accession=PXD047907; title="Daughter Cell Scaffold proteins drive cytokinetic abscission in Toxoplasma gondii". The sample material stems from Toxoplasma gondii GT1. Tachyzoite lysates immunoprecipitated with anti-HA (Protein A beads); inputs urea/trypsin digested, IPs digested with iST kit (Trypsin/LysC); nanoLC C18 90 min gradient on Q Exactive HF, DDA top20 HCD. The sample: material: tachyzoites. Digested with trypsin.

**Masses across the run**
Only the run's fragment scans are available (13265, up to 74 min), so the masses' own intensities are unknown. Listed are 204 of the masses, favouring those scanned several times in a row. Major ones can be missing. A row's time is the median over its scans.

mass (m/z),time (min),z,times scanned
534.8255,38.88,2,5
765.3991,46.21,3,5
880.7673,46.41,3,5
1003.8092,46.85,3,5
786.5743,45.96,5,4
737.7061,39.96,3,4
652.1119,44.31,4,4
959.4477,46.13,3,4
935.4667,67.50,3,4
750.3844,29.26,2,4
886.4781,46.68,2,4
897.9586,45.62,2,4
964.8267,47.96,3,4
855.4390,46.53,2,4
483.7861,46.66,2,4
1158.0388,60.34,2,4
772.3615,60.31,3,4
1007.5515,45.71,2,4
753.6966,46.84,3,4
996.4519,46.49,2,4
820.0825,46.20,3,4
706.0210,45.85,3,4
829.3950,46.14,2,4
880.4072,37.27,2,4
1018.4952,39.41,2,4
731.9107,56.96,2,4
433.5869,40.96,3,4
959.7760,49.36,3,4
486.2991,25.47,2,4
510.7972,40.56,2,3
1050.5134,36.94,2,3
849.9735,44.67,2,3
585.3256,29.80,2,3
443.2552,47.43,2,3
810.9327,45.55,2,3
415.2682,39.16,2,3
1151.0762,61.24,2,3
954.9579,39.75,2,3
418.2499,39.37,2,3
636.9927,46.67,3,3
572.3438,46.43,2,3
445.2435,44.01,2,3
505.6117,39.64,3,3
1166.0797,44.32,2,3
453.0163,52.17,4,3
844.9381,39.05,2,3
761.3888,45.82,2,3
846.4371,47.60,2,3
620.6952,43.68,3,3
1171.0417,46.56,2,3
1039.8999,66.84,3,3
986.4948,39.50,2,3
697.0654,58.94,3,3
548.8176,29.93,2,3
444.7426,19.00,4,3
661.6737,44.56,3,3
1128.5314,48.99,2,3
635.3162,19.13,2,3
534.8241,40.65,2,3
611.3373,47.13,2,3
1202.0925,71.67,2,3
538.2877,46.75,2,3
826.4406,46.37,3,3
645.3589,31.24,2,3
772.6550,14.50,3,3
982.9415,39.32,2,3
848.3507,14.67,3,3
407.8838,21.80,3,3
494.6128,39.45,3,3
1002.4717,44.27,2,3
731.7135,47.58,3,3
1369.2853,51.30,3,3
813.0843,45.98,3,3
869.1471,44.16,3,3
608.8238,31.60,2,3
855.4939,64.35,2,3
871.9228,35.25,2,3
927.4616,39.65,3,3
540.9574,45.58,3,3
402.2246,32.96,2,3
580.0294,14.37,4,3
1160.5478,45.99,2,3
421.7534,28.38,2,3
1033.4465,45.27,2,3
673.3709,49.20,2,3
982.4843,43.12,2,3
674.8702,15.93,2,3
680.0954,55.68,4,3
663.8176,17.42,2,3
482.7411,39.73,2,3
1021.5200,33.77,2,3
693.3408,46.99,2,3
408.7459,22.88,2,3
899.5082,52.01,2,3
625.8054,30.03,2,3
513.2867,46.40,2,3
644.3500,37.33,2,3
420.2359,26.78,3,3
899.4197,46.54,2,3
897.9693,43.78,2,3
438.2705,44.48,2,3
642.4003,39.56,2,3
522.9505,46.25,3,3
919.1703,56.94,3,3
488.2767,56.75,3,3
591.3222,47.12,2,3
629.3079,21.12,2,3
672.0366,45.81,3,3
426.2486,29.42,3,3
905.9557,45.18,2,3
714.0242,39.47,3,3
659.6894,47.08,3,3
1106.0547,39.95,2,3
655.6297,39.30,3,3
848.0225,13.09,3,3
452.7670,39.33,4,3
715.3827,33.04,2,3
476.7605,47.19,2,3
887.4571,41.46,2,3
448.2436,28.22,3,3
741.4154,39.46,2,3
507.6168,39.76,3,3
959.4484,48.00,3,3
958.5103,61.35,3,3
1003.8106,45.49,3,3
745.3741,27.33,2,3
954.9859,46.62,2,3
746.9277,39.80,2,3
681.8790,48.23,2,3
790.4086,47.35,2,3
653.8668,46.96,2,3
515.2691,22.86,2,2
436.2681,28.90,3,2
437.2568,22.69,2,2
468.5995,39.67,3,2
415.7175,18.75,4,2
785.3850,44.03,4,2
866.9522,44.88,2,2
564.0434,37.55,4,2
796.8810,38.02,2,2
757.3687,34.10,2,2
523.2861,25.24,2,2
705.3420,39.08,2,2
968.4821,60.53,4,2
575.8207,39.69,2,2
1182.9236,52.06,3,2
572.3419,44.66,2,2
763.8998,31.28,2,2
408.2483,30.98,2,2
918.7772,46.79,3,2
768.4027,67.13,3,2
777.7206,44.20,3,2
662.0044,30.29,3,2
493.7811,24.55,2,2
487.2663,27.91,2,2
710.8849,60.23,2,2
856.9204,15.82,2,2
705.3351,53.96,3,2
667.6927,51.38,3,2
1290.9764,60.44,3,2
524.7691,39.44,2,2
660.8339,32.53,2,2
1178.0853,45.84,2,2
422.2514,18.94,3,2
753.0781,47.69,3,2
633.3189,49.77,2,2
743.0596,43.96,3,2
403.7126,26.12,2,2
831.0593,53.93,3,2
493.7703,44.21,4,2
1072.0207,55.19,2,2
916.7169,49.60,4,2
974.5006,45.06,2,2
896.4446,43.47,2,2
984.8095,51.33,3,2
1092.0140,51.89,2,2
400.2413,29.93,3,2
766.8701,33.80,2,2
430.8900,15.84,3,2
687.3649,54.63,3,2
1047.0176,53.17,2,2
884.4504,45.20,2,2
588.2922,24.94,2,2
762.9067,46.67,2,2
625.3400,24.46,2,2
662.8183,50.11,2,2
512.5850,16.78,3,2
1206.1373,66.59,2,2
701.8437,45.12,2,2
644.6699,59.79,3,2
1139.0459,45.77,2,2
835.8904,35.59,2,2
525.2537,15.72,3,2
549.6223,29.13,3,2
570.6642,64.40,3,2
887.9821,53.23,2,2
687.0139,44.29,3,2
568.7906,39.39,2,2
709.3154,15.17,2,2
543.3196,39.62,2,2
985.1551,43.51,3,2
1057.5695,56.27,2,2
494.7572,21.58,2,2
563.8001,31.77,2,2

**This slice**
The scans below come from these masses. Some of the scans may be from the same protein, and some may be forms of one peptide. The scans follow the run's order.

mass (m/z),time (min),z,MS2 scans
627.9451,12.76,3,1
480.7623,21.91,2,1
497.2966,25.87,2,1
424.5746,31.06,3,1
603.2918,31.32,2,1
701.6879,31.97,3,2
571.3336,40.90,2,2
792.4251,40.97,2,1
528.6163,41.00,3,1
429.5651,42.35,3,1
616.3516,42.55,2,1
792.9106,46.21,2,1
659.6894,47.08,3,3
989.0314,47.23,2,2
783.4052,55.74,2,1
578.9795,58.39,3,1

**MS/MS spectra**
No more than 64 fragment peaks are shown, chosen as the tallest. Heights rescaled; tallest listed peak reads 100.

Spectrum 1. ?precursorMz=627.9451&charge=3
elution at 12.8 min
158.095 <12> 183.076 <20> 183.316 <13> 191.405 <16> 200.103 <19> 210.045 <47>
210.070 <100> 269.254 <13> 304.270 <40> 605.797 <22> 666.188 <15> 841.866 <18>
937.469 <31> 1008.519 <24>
Candidate: AQGNDDASDAGGEYKGGAAK (toss-up)
Protein: N-acetylgalactosaminide beta-1,3-galactosyltransferase (TGGT1_239752, S7URT9), if the peptide is right
Marked peaks: 183.08 = b2-NH3 | 200.10 = b2 | 605.80 = y13²⁺ | 841.87 = y18²⁺ | 937.47 = y10 | 1008.52 = y11

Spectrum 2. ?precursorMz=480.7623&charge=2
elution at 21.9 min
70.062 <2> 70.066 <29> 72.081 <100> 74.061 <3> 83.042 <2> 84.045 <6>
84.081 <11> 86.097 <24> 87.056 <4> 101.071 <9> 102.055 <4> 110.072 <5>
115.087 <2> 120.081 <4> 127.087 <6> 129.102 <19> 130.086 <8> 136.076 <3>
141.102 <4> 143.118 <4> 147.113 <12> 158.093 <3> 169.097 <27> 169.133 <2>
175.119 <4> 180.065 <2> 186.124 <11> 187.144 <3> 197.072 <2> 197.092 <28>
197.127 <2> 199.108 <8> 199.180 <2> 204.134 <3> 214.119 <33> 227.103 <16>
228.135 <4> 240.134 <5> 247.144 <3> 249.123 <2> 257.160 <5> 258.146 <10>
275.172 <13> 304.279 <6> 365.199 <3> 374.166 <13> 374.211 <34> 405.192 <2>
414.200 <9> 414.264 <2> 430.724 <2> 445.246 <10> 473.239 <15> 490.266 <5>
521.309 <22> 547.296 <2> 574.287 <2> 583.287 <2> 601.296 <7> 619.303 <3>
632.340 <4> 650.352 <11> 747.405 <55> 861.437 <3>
Candidate: VNPEFVQK (near certain)
Protein: Eukaryotic translation initiation factor 3 subunit H (TGGT1_251500, S7UZZ8)
Marked peaks: 70.07 = immonium P | 72.08 = immonium V | 84.05 = immonium E-H2O | 84.08 = immonium K-NH3 | 87.06 = immonium N | 101.07 = immonium Q | 102.06 = immonium E | 120.08 = immonium F | 129.10 = y1-H2O | 130.09 = y1-NH3 | 147.11 = y1 | 186.12 = a2 | 197.09 = b2-NH3 | 199.11 = int PE-CO | 214.12 = b2 | 227.10 = int PE | 228.14 = int VQ | 247.14 = int FV | 257.16 = y2-H2O | 258.15 = y2-NH3 | 275.17 = y2 | 365.20 = y6-H2O²⁺ | 473.24 = int PEFV | 521.31 = y4 | 601.30 = int PEFVQ | 632.34 = y5-H2O | 650.35 = y5 | 747.41 = y6

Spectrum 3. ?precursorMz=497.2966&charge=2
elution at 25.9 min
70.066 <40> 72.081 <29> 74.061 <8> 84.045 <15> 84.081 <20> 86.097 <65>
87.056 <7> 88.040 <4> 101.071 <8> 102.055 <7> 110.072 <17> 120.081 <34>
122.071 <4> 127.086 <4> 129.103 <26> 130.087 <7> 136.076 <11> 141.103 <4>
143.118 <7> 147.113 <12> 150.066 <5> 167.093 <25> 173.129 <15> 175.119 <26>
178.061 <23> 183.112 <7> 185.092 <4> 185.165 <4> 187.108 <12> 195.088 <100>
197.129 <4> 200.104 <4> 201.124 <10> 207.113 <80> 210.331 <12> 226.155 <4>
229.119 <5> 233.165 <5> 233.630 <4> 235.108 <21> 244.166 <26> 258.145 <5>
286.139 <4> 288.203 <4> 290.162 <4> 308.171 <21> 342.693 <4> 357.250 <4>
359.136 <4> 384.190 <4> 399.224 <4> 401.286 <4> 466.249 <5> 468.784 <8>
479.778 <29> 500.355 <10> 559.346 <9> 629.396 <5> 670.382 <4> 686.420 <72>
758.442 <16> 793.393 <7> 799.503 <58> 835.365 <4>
Candidate: GHLGEVLLR (toss-up); GHLGEVLIR (toss-up)
I/L variants: identical fragment masses.
Marked peaks (first sequence): 72.08 = immonium V | 84.05 = immonium E-H2O | 86.10 = immonium L/I | 102.06 = immonium E | 110.07 = immonium H | 167.09 = a2 | 175.12 = y1 | 195.09 = b2 | 201.12 = int EV-CO | 229.12 = int EV | 286.14 = int GEV | 288.20 = y2 | 290.16 = b3-H2O | 308.17 = b3 | 399.22 = int LGEV | 401.29 = y3 | 468.78 = y8²⁺ | 500.36 = y4 | 629.40 = y5 | 686.42 = y6 | 799.50 = y7

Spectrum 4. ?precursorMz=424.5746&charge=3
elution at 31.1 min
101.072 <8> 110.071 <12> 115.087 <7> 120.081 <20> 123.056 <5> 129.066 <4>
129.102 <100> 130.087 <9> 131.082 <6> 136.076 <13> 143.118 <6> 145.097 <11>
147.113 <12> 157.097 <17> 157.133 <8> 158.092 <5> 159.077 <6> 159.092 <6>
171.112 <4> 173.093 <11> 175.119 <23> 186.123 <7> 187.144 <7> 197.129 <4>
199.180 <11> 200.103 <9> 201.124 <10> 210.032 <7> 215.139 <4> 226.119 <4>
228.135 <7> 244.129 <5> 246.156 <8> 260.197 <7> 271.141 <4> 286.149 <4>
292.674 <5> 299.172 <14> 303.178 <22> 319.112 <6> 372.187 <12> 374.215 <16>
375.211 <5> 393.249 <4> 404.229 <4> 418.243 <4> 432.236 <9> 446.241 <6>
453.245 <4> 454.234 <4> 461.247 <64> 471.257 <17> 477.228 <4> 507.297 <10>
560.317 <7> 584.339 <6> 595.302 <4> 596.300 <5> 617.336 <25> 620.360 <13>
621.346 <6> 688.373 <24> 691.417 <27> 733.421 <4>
Candidate: TAAQVLAGVSAGAR (near certain)
Protein: Eukaryotic translation initiation factor 3 subunit H (TGGT1_251500, S7UZZ8)
Marked peaks: 101.07 = immonium Q | 145.10 = a2 | 158.09 = y1-NH3 | 173.09 = b2 | 175.12 = y1 | 200.10 = int AGA | 226.12 = b3-H2O | 228.14 = int AGV | 244.13 = b3 | 246.16 = y2 | 271.14 = int AAQ | 286.15 = y3-NH3 | 299.17 = int AQV | 303.18 = y3 | 372.19 = b4 | 374.22 = y4 | 453.25 = b5-H2O | 454.23 = b5-NH3 | 461.25 = y5 | 471.26 = b5 | 560.32 = y6 | 584.34 = b6 | 617.34 = y7 | 688.37 = y8

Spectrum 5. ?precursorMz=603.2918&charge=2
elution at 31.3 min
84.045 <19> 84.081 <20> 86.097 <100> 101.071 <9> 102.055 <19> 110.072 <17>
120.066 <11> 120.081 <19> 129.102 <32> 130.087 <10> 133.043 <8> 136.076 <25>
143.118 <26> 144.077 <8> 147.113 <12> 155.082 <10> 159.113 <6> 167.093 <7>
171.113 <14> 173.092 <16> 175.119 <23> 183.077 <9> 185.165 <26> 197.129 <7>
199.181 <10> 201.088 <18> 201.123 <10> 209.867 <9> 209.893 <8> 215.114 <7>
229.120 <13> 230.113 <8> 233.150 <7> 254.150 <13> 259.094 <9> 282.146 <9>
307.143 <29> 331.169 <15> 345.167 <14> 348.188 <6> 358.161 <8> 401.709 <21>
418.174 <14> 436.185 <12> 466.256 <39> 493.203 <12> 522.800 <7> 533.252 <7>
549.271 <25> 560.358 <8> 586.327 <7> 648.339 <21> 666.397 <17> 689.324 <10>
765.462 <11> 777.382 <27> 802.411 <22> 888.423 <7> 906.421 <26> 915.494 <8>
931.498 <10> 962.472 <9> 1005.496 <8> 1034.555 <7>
Candidate: EAVEEVLEC[+57.0215]K (near certain)
Protein: N-acetylgalactosaminide beta-1,3-galactosyltransferase (TGGT1_239752, S7URT9)
Marked peaks: 84.05 = immonium E-H2O | 84.08 = immonium K-NH3 | 86.10 = immonium L/I | 102.06 = a1 | 129.10 = y1-H2O | 130.09 = y1-NH3 | 133.04 = immonium C(cam) | 147.11 = y1 | 173.09 = a2 | 183.08 = b2-H2O | 201.09 = b2 | 282.15 = b3-H2O | 307.14 = y2 | 358.16 = int VEE | 418.17 = y3-H2O | 436.19 = y3 | 549.27 = y4 | 648.34 = y5 | 777.38 = y6 | 888.42 = y7-H2O | 906.42 = y7 | 1005.50 = y8

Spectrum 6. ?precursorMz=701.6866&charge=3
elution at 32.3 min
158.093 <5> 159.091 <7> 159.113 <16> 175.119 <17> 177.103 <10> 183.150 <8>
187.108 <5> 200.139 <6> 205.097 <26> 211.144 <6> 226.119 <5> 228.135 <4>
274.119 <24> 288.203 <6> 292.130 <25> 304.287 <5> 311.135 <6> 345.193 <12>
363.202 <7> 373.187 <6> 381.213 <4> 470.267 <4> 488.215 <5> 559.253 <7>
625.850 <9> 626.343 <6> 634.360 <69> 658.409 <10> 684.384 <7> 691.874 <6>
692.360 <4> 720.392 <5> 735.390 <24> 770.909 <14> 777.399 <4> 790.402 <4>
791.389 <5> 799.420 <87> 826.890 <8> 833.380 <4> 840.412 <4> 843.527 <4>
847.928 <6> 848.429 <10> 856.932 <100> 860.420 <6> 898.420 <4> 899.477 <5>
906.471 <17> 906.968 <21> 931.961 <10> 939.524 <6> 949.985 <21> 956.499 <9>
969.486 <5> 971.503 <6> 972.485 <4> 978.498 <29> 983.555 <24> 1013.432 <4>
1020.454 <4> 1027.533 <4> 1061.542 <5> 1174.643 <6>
Candidate: FGSVDGASDQRPGEPTLTIR (near certain)
Protein: Putative ubiquitin conjugating enzyme E2 (TGGT1_216130, A0A125YWQ1)
Marked peaks: 158.09 = y1-NH3 | 159.11 = int SV-CO | 175.12 = y1 | 177.10 = a2 | 187.11 = int SV | 205.10 = b2 | 274.12 = b3-H2O | 288.20 = y2 | 292.13 = b3 | 373.19 = b4-H2O | 488.22 = b5-H2O | 625.85 = y11-NH3²⁺ | 634.36 = y11²⁺ | 691.87 = y12²⁺ | 735.39 = y13²⁺ | 770.91 = y14²⁺ | 799.42 = y15²⁺ | 847.93 = y16-H2O²⁺ | 848.43 = y16-H2O²⁺+i | 856.93 = y16²⁺ | 906.47 = y17²⁺ | 906.97 = y17²⁺+i | 949.99 = y18²⁺ | 969.49 = y19-H2O²⁺ | 978.50 = y19²⁺ | 983.56 = y9

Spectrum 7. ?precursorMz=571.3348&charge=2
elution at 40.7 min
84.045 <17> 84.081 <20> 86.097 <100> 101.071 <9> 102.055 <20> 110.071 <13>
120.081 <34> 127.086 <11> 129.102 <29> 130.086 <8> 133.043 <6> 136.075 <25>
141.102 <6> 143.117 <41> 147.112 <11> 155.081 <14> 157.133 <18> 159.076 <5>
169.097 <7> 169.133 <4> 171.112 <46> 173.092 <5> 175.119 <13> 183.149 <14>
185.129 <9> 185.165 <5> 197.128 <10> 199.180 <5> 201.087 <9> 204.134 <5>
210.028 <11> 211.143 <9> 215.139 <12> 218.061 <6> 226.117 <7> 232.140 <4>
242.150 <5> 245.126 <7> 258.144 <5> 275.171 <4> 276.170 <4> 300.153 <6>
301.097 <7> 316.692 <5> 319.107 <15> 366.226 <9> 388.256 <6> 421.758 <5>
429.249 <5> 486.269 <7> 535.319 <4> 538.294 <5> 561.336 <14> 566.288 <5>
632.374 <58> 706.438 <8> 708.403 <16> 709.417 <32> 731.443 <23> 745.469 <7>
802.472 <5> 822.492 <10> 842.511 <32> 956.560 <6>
Candidate: VAEPLPFLQK (near certain)
Protein: N-acetylgalactosaminide beta-1,3-galactosyltransferase (TGGT1_239752, S7URT9)
Marked peaks: 84.05 = immonium E-H2O | 84.08 = immonium K-NH3 | 86.10 = immonium L/I | 101.07 = immonium Q | 102.06 = immonium E | 120.08 = immonium F | 129.10 = y1-H2O | 130.09 = y1-NH3 | 143.12 = a2 | 147.11 = y1 | 171.11 = b2 | 173.09 = int AE-CO | 183.15 = int PL-CO | 201.09 = int AE | 211.14 = int PL | 242.15 = int LQ | 245.13 = int PF | 258.14 = y2-NH3 | 275.17 = y2 | 300.15 = b3 | 316.69 = y5²⁺ | 388.26 = y3 | 421.76 = y7²⁺ | 486.27 = int PFLQ | 535.32 = y4 | 632.37 = y5 | 842.51 = y7

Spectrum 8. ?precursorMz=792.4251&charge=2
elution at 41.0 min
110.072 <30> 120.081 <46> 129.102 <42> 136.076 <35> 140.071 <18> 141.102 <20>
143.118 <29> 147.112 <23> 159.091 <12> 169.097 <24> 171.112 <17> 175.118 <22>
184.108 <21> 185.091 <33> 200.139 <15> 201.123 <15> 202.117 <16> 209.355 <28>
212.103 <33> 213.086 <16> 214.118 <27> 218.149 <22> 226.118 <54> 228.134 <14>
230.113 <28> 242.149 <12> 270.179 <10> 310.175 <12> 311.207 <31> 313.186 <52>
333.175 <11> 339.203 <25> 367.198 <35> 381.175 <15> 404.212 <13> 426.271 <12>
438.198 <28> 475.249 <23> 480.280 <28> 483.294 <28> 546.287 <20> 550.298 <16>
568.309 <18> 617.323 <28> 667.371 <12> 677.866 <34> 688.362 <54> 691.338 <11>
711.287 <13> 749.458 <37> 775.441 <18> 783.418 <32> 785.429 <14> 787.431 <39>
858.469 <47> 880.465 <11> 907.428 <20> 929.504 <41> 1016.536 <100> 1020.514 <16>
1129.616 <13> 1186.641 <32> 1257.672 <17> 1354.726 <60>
Candidate: QTPAGLSAAVAAAAADAK (near certain)
Protein: Eukaryotic translation initiation factor 3 subunit H (TGGT1_251500, S7UZZ8)
Marked peaks: 129.10 = y1-H2O | 141.10 = int PA-CO | 143.12 = int GL-CO | 147.11 = y1 | 169.10 = int PA | 171.11 = int GL | 200.14 = y2-H2O | 201.12 = y2-NH3 | 202.12 = a2 | 212.10 = b2-H2O | 213.09 = b2-NH3 | 214.12 = int AAA | 218.15 = y2 | 226.12 = int PAG | 230.11 = b2 | 242.15 = int AGL | 313.19 = int AAVA | 333.18 = y3 | 339.20 = int PAGL | 381.18 = b4-NH3 | 404.21 = y4 | 438.20 = b5-NH3 | 475.25 = y5 | 546.29 = y6 | 550.30 = b6-H2O | 568.31 = b6 | 617.32 = y7 | 677.87 = y16²⁺ | 688.36 = y8 | 783.42 = p-H2O²⁺ | 787.43 = y9 | 858.47 = y10 | 929.50 = y11 | 1016.54 = y12 | 1129.62 = y13 | 1186.64 = y14 | 1257.67 = y15 | 1354.73 = y16

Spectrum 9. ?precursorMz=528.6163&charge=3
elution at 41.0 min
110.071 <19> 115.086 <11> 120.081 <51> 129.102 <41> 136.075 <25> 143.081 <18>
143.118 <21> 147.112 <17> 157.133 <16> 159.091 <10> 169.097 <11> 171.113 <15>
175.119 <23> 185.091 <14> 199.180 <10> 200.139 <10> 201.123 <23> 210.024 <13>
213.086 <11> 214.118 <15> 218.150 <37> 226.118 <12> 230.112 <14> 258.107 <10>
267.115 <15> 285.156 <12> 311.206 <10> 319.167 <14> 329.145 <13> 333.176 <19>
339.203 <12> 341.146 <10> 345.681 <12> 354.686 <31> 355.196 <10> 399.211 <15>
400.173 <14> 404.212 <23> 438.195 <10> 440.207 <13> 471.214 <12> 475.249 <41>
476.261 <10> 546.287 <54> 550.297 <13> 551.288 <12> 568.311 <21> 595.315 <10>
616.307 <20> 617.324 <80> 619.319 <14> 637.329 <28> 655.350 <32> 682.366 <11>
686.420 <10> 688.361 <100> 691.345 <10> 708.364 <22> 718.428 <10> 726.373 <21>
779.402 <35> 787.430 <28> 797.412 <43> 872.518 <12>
Same neutral mass as scan 8, in a different charge state and at about the same time. Shared peaks include that scan's y2, y3, y4, y5, y6, y7, y8 and y9.
Candidate: QTPAGLSAAVAAAAADAK (near certain)
Protein: Eukaryotic translation initiation factor 3 subunit H (TGGT1_251500, S7UZZ8)
Marked peaks: 115.09 = int AA-CO | 129.10 = y1-H2O | 143.08 = int AA | 143.12 = int GL-CO | 147.11 = y1 | 169.10 = int PA | 171.11 = int GL | 200.14 = y2-H2O | 201.12 = y2-NH3 | 213.09 = b2-NH3 | 214.12 = int AAA | 218.15 = y2 | 226.12 = int PAG | 230.11 = b2 | 258.11 = int AAD | 285.16 = int AAAA | 329.15 = int AAAD | 333.18 = y3 | 339.20 = int PAGL | 404.21 = y4 | 438.20 = b5-NH3 | 475.25 = y5 | 546.29 = y6 | 550.30 = b6-H2O | 568.31 = b6 | 617.32 = y7 | 637.33 = b7-H2O | 688.36 = y8 | 708.36 = b8-H2O | 726.37 = b8 | 779.40 = b9-H2O | 787.43 = y9 | 797.41 = b9

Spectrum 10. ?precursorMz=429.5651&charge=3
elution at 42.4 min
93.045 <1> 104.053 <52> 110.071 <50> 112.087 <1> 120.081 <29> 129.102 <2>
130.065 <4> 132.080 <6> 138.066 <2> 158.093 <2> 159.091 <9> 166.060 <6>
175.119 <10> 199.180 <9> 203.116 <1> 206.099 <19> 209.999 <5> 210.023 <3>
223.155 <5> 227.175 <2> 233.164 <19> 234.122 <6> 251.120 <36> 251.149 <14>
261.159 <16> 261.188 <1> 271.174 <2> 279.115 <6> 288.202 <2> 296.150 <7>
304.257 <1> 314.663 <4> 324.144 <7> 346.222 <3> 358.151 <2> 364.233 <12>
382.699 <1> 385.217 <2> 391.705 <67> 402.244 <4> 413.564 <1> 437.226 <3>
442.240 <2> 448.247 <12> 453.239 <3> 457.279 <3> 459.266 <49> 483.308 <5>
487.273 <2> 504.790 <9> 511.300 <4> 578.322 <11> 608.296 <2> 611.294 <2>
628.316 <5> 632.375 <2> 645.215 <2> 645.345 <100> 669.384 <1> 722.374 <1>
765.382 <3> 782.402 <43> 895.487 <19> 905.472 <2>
Candidate: MFLLHWGNLR (near certain)
Protein: Eukaryotic translation initiation factor 3 subunit H (TGGT1_251500, S7UZZ8)
Marked peaks: 104.05 = immonium M | 110.07 = immonium H | 112.09 = immonium R-NH3 | 120.08 = immonium F | 158.09 = y1-NH3 | 159.09 = immonium W | 175.12 = y1 | 199.18 = int LL-CO | 223.16 = int LH-CO | 227.18 = int LL | 233.16 = int FL-CO | 251.12 = a2 | 251.15 = int LH | 261.16 = int FL | 271.17 = y2-NH3 | 279.12 = b2 | 288.20 = y2 | 296.15 = int HW-CO | 314.66 = y5-NH3²⁺ | 324.14 = int HW | 358.15 = int WGN | 364.23 = int LLH | 385.22 = y3-NH3 | 391.71 = y6²⁺ | 402.24 = y3 | 437.23 = int LHW | 442.24 = y4-NH3 | 448.25 = y7²⁺ | 459.27 = y4 | 487.27 = b4-H2O | 504.79 = y8²⁺ | 511.30 = int FLLH | 578.32 = y9²⁺ | 628.32 = y5-NH3 | 645.35 = y5 | 765.38 = y6-NH3 | 782.40 = y6 | 895.49 = y7

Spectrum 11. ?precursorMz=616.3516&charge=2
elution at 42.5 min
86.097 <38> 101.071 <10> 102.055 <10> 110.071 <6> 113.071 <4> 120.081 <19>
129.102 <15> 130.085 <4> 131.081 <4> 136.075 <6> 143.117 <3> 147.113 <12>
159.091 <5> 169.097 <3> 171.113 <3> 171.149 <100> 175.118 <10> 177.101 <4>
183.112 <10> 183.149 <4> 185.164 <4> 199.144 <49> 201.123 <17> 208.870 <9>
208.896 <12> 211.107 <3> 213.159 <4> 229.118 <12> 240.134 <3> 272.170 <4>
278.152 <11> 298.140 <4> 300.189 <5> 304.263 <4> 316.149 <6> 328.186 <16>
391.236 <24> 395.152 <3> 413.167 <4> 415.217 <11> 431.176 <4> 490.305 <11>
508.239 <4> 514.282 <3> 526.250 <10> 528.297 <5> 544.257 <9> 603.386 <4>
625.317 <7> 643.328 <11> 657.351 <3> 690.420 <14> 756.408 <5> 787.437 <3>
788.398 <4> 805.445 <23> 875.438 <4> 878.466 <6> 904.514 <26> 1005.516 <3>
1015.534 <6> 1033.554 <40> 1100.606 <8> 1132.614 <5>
Candidate: VVEVDSLVLMK (near certain)
Protein: Eukaryotic translation initiation factor 3 subunit H (TGGT1_251500, S7UZZ8)
Marked peaks: 86.10 = immonium L/I | 102.06 = immonium E | 129.10 = y1-H2O | 130.09 = y1-NH3 | 147.11 = y1 | 171.15 = a2 | 183.11 = int SL-H2O | 185.16 = int LV-CO | 199.14 = b2 | 201.12 = int SL | 211.11 = int VE-H2O | 213.16 = int LV | 229.12 = int VE | 278.15 = y2 | 298.14 = int DSL-H2O | 300.19 = a3 | 316.15 = int DSL | 328.19 = b3 | 391.24 = y3 | 415.22 = int VDSL | 431.18 = int EVDS | 490.31 = y4 | 603.39 = y5 | 690.42 = y6 | 787.44 = y7-H2O | 805.45 = y7 | 904.51 = y8 | 1033.55 = y9 | 1132.61 = y10

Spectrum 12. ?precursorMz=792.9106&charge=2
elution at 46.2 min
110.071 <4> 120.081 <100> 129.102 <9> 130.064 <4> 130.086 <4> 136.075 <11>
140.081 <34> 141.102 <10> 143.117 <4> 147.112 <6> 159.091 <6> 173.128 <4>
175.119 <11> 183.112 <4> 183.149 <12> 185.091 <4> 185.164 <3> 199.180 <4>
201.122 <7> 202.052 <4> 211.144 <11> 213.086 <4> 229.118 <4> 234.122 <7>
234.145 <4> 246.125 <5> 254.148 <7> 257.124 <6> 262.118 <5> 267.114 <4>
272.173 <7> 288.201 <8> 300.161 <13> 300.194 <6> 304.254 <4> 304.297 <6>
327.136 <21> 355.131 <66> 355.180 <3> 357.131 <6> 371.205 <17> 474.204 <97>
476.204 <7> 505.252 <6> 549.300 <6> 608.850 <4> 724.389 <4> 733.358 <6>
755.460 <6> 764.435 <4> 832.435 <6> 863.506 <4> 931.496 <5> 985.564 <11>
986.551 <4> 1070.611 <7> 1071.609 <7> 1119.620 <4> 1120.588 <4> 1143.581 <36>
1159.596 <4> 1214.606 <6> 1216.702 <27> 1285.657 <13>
Candidate: LWAAPDVVVEMAQR (near certain)
Protein: N-acetylgalactosaminide beta-1,3-galactosyltransferase (TGGT1_239752, S7URT9)
Marked peaks: 159.09 = immonium W | 175.12 = y1 | 272.17 = a2 | 371.21 = b3 | 505.25 = y4 | 733.36 = y6 | 832.44 = y7 | 931.50 = y8 | 1143.58 = y10 | 1214.61 = y11 | 1285.66 = y12

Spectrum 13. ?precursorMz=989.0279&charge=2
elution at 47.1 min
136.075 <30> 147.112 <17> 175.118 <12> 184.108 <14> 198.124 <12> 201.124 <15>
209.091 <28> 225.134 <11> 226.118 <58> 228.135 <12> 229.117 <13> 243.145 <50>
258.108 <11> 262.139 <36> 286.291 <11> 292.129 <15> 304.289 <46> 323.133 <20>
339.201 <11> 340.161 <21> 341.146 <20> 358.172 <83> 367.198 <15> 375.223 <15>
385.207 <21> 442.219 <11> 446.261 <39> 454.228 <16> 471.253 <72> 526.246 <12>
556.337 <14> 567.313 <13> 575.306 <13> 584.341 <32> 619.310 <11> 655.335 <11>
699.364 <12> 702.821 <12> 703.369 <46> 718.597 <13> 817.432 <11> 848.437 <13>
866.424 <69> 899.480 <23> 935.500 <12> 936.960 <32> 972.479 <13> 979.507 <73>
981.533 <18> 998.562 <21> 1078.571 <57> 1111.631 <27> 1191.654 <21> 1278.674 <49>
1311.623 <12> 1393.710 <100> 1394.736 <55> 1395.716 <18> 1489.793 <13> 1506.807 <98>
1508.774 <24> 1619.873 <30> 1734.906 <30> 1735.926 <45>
Candidate: NKDIIDSLVLYQEAIDK (near certain)
Protein: Eukaryotic translation initiation factor 3 subunit H (TGGT1_251500, S7UZZ8)
Marked peaks: 136.08 = immonium Y | 147.11 = y1 | 201.12 = int SL | 225.13 = b2-H2O | 226.12 = b2-NH3 | 229.12 = int DI | 243.15 = b2 | 258.11 = int QE | 262.14 = y2 | 292.13 = int YQ | 340.16 = b3-H2O | 341.15 = b3-NH3 | 358.17 = b3 | 375.22 = y3 | 446.26 = y4 | 454.23 = b4-NH3 | 471.25 = b4 | 567.31 = b5-NH3 | 575.31 = y5 | 584.34 = b5 | 699.36 = b6 | 703.37 = y6 | 866.42 = y7 | 899.48 = b8 | 979.51 = y8 | 981.53 = b9-NH3 | 998.56 = b9 | 1078.57 = y9 | 1111.63 = b10 | 1191.65 = y10 | 1278.67 = y11 | 1393.71 = y12 | 1489.79 = y13-NH3 | 1506.81 = y13 | 1619.87 = y14 | 1734.91 = y15

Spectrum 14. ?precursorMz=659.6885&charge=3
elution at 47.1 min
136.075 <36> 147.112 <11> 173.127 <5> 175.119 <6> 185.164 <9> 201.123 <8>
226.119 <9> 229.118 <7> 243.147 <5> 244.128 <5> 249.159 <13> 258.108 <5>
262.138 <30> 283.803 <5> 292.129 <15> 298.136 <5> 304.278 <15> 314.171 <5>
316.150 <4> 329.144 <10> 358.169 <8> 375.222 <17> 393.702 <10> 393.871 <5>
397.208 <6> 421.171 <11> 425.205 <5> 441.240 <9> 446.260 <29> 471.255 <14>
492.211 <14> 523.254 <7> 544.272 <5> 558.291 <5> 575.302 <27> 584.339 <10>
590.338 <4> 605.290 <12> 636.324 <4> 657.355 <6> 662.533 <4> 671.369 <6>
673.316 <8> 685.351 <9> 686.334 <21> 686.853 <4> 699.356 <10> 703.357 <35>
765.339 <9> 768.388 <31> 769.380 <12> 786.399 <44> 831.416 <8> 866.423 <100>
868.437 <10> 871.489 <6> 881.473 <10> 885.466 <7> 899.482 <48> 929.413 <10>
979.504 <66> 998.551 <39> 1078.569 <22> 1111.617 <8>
Same neutral mass as scan 13, in a different charge state and at about the same time. Recurring here: scan 13's y2, y3, y4, y5, y6, y7, y8 and y9.
Candidate: NKDIIDSLVLYQEAIDK (near certain)
Protein: Eukaryotic translation initiation factor 3 subunit H (TGGT1_251500, S7UZZ8)
Marked peaks: 136.08 = immonium Y | 147.11 = y1 | 173.13 = int SL-CO | 201.12 = int SL | 226.12 = b2-NH3 | 229.12 = int DI | 243.15 = b2 | 244.13 = y2-H2O | 258.11 = int QE | 262.14 = y2 | 292.13 = int YQ | 298.14 = int IDS-H2O | 314.17 = int EAI | 316.15 = int IDS | 329.14 = int QEA | 358.17 = b3 | 375.22 = y3 | 393.70 = b7²⁺ | 421.17 = int YQE | 425.21 = y7-NH3²⁺ | 441.24 = b8-H2O²⁺ | 446.26 = y4 | 471.26 = b4 | 492.21 = int YQEA | 575.30 = y5 | 584.34 = b5 | 671.37 = a6 | 685.35 = y6-H2O | 686.33 = y6-NH3 | 699.36 = b6 | 703.36 = y6 | 768.39 = b7-H2O | 769.38 = b7-NH3 | 786.40 = b7 | 866.42 = y7 | 871.49 = a8 | 881.47 = b8-H2O | 899.48 = b8 | 979.50 = y8 | 998.55 = b9 | 1078.57 = y9 | 1111.62 = b10

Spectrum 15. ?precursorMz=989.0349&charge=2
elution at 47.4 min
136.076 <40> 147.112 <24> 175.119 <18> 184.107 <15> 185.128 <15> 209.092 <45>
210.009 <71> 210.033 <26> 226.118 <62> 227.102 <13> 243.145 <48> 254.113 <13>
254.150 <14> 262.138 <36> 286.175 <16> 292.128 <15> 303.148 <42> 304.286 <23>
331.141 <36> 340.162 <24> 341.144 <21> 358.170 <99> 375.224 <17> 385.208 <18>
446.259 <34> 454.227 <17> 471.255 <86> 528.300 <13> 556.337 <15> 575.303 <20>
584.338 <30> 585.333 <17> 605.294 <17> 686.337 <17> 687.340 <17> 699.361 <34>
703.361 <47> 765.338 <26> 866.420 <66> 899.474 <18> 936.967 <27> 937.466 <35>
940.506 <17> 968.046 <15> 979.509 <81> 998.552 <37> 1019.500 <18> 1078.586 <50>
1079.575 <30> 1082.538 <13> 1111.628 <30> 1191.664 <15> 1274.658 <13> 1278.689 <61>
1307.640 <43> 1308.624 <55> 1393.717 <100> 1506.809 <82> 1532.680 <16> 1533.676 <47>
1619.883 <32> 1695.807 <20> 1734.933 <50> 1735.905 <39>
Same neutral mass as scan 14, at another charge and at about the same time. Recurring here: that scan's y2, y3, y4, y5, y6, y7, y8 and y9.
Candidate: NKDIIDSLVLYQEAIDK (near certain)
Protein: Eukaryotic translation initiation factor 3 subunit H (TGGT1_251500, S7UZZ8)
Marked peaks: 136.08 = immonium Y | 147.11 = y1 | 185.13 = int AI | 226.12 = b2-NH3 | 243.15 = b2 | 262.14 = y2 | 292.13 = int YQ | 340.16 = b3-H2O | 341.14 = b3-NH3 | 358.17 = b3 | 375.22 = y3 | 446.26 = y4 | 454.23 = b4-NH3 | 471.26 = b4 | 575.30 = y5 | 584.34 = b5 | 686.34 = y6-NH3 | 699.36 = b6 | 703.36 = y6 | 866.42 = y7 | 899.47 = b8 | 979.51 = y8 | 998.55 = b9 | 1078.59 = y9 | 1111.63 = b10 | 1191.66 = y10 | 1278.69 = y11 | 1393.72 = y12 | 1506.81 = y13 | 1619.88 = y14 | 1734.93 = y15

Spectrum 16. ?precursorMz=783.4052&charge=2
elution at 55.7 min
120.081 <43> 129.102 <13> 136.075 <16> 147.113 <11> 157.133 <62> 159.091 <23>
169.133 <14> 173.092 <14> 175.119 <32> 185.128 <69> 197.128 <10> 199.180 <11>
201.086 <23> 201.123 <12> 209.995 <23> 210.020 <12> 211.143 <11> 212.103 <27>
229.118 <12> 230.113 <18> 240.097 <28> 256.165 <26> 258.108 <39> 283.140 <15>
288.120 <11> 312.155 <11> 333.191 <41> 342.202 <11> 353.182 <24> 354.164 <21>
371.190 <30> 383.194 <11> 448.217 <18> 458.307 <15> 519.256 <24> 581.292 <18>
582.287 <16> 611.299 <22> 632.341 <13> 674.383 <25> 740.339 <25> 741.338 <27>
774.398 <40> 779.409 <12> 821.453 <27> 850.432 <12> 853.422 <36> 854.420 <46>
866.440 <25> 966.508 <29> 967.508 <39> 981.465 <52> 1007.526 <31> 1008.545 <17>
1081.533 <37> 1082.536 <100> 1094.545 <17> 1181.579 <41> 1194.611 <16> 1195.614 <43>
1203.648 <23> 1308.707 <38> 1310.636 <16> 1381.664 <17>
Candidate: ALAESIDSFLADWK (very likely)
Protein: N-acetylgalactosaminide beta-1,3-galactosyltransferase (TGGT1_239752, S7URT9)
Marked peaks: 120.08 = immonium F | 129.10 = y1-H2O | 147.11 = y1 | 157.13 = a2 | 159.09 = immonium W | 185.13 = b2 | 256.17 = b3 | 288.12 = int AES | 333.19 = y2 | 448.22 = y3 | 519.26 = y4 | 582.29 = y10-H2O²⁺ | 632.34 = y5 | 779.41 = y6 | 866.44 = y7 | 981.47 = y8 | 1094.55 = y9 | 1181.58 = y10 | 1310.64 = y11 | 1381.66 = y12

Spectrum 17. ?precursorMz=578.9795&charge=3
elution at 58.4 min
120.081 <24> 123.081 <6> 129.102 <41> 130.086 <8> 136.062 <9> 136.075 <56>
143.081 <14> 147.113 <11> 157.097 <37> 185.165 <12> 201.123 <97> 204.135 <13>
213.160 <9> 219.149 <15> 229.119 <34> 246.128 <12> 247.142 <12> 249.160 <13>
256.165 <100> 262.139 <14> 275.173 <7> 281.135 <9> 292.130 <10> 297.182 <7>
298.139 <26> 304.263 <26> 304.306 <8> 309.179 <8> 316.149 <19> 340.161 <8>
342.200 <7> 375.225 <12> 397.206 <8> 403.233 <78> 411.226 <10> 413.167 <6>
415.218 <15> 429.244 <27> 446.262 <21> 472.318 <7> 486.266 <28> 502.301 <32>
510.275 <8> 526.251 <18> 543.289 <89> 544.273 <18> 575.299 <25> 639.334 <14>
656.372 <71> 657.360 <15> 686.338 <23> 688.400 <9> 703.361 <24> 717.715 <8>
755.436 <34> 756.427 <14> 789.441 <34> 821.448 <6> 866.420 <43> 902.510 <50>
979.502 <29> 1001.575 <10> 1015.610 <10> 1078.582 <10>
Relative to scan 13, this peptide measures about 242.12 Da lighter. Shared peaks include that scan's y2, y3, y4, y5, y6, y7, y8 and y9. Moved by the same mass: that scan's b9 to 756.43 (b7 here).
Candidate: DIIDSLVLYQEAIDK (near certain)
Protein: Eukaryotic translation initiation factor 3 subunit H (TGGT1_251500, S7UZZ8)
Marked peaks: 129.10 = y1-H2O | 130.09 = y1-NH3 | 136.08 = immonium Y | 147.11 = y1 | 201.12 = a2 | 229.12 = b2 | 262.14 = y2 | 298.14 = int IDS-H2O | 316.15 = int IDS | 342.20 = b3 | 375.23 = y3 | 415.22 = int DSLV | 446.26 = y4 | 526.25 = b5-H2O | 575.30 = y5 | 639.33 = b6-H2O | 686.34 = y6-NH3 | 703.36 = y6 | 756.43 = b7 | 866.42 = y7 | 979.50 = y8 | 1078.58 = y9

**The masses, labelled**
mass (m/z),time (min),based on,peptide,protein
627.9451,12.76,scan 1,AQGNDDASDAGGEYKGGAAK (uncertain),"N-acetylgalactosaminide beta-1,3-galactosyltransferase (S7URT9), if the peptide is right"
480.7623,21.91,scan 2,VNPEFVQK,Eukaryotic translation initiation factor 3 subunit H (S7UZZ8)
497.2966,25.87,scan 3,GHLGEVLLR (I or L uncertain),-
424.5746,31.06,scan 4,TAAQVLAGVSAGAR,Eukaryotic translation initiation factor 3 subunit H (S7UZZ8)
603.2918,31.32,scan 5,EAVEEVLEC[+57.0215]K,"N-acetylgalactosaminide beta-1,3-galactosyltransferase (S7URT9)"
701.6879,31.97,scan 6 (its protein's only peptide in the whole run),FGSVDGASDQRPGEPTLTIR,Putative ubiquitin conjugating enzyme E2 (A0A125YWQ1) (rests on one peptide)
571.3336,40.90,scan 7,VAEPLPFLQK,"N-acetylgalactosaminide beta-1,3-galactosyltransferase (S7URT9)"
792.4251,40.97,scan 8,QTPAGLSAAVAAAAADAK,Eukaryotic translation initiation factor 3 subunit H (S7UZZ8)
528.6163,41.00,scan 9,QTPAGLSAAVAAAAADAK,Eukaryotic translation initiation factor 3 subunit H (S7UZZ8)
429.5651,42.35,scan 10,MFLLHWGNLR,Eukaryotic translation initiation factor 3 subunit H (S7UZZ8)
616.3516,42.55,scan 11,VVEVDSLVLMK,Eukaryotic translation initiation factor 3 subunit H (S7UZZ8)
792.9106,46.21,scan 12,LWAAPDVVVEMAQR,"N-acetylgalactosaminide beta-1,3-galactosyltransferase (S7URT9)"
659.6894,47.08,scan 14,NKDIIDSLVLYQEAIDK,Eukaryotic translation initiation factor 3 subunit H (S7UZZ8)
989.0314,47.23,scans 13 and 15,NKDIIDSLVLYQEAIDK,Eukaryotic translation initiation factor 3 subunit H (S7UZZ8)
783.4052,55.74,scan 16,ALAESIDSFLADWK,"N-acetylgalactosaminide beta-1,3-galactosyltransferase (S7URT9)"
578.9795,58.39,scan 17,DIIDSLVLYQEAIDK,Eukaryotic translation initiation factor 3 subunit H (S7UZZ8)

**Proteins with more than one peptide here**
- Scans 2, 4, 8, 9, 10, 11, 13, 14, 15 and 17: 7 peptides of Eukaryotic translation initiation factor 3 subunit H (TGGT1_251500, S7UZZ8). These scans cover residues 230-243, 253-263, 360-376, 399-406, 571-580 and 583-600 of its 600 residues.
- Scans 5, 7, 12 and 16: 4 peptides of N-acetylgalactosaminide beta-1,3-galactosyltransferase (TGGT1_239752, S7URT9). These scans cover residues 67-76, 438-451, 586-599 and 718-727 of its 905 residues. Scan 1 may belong here too.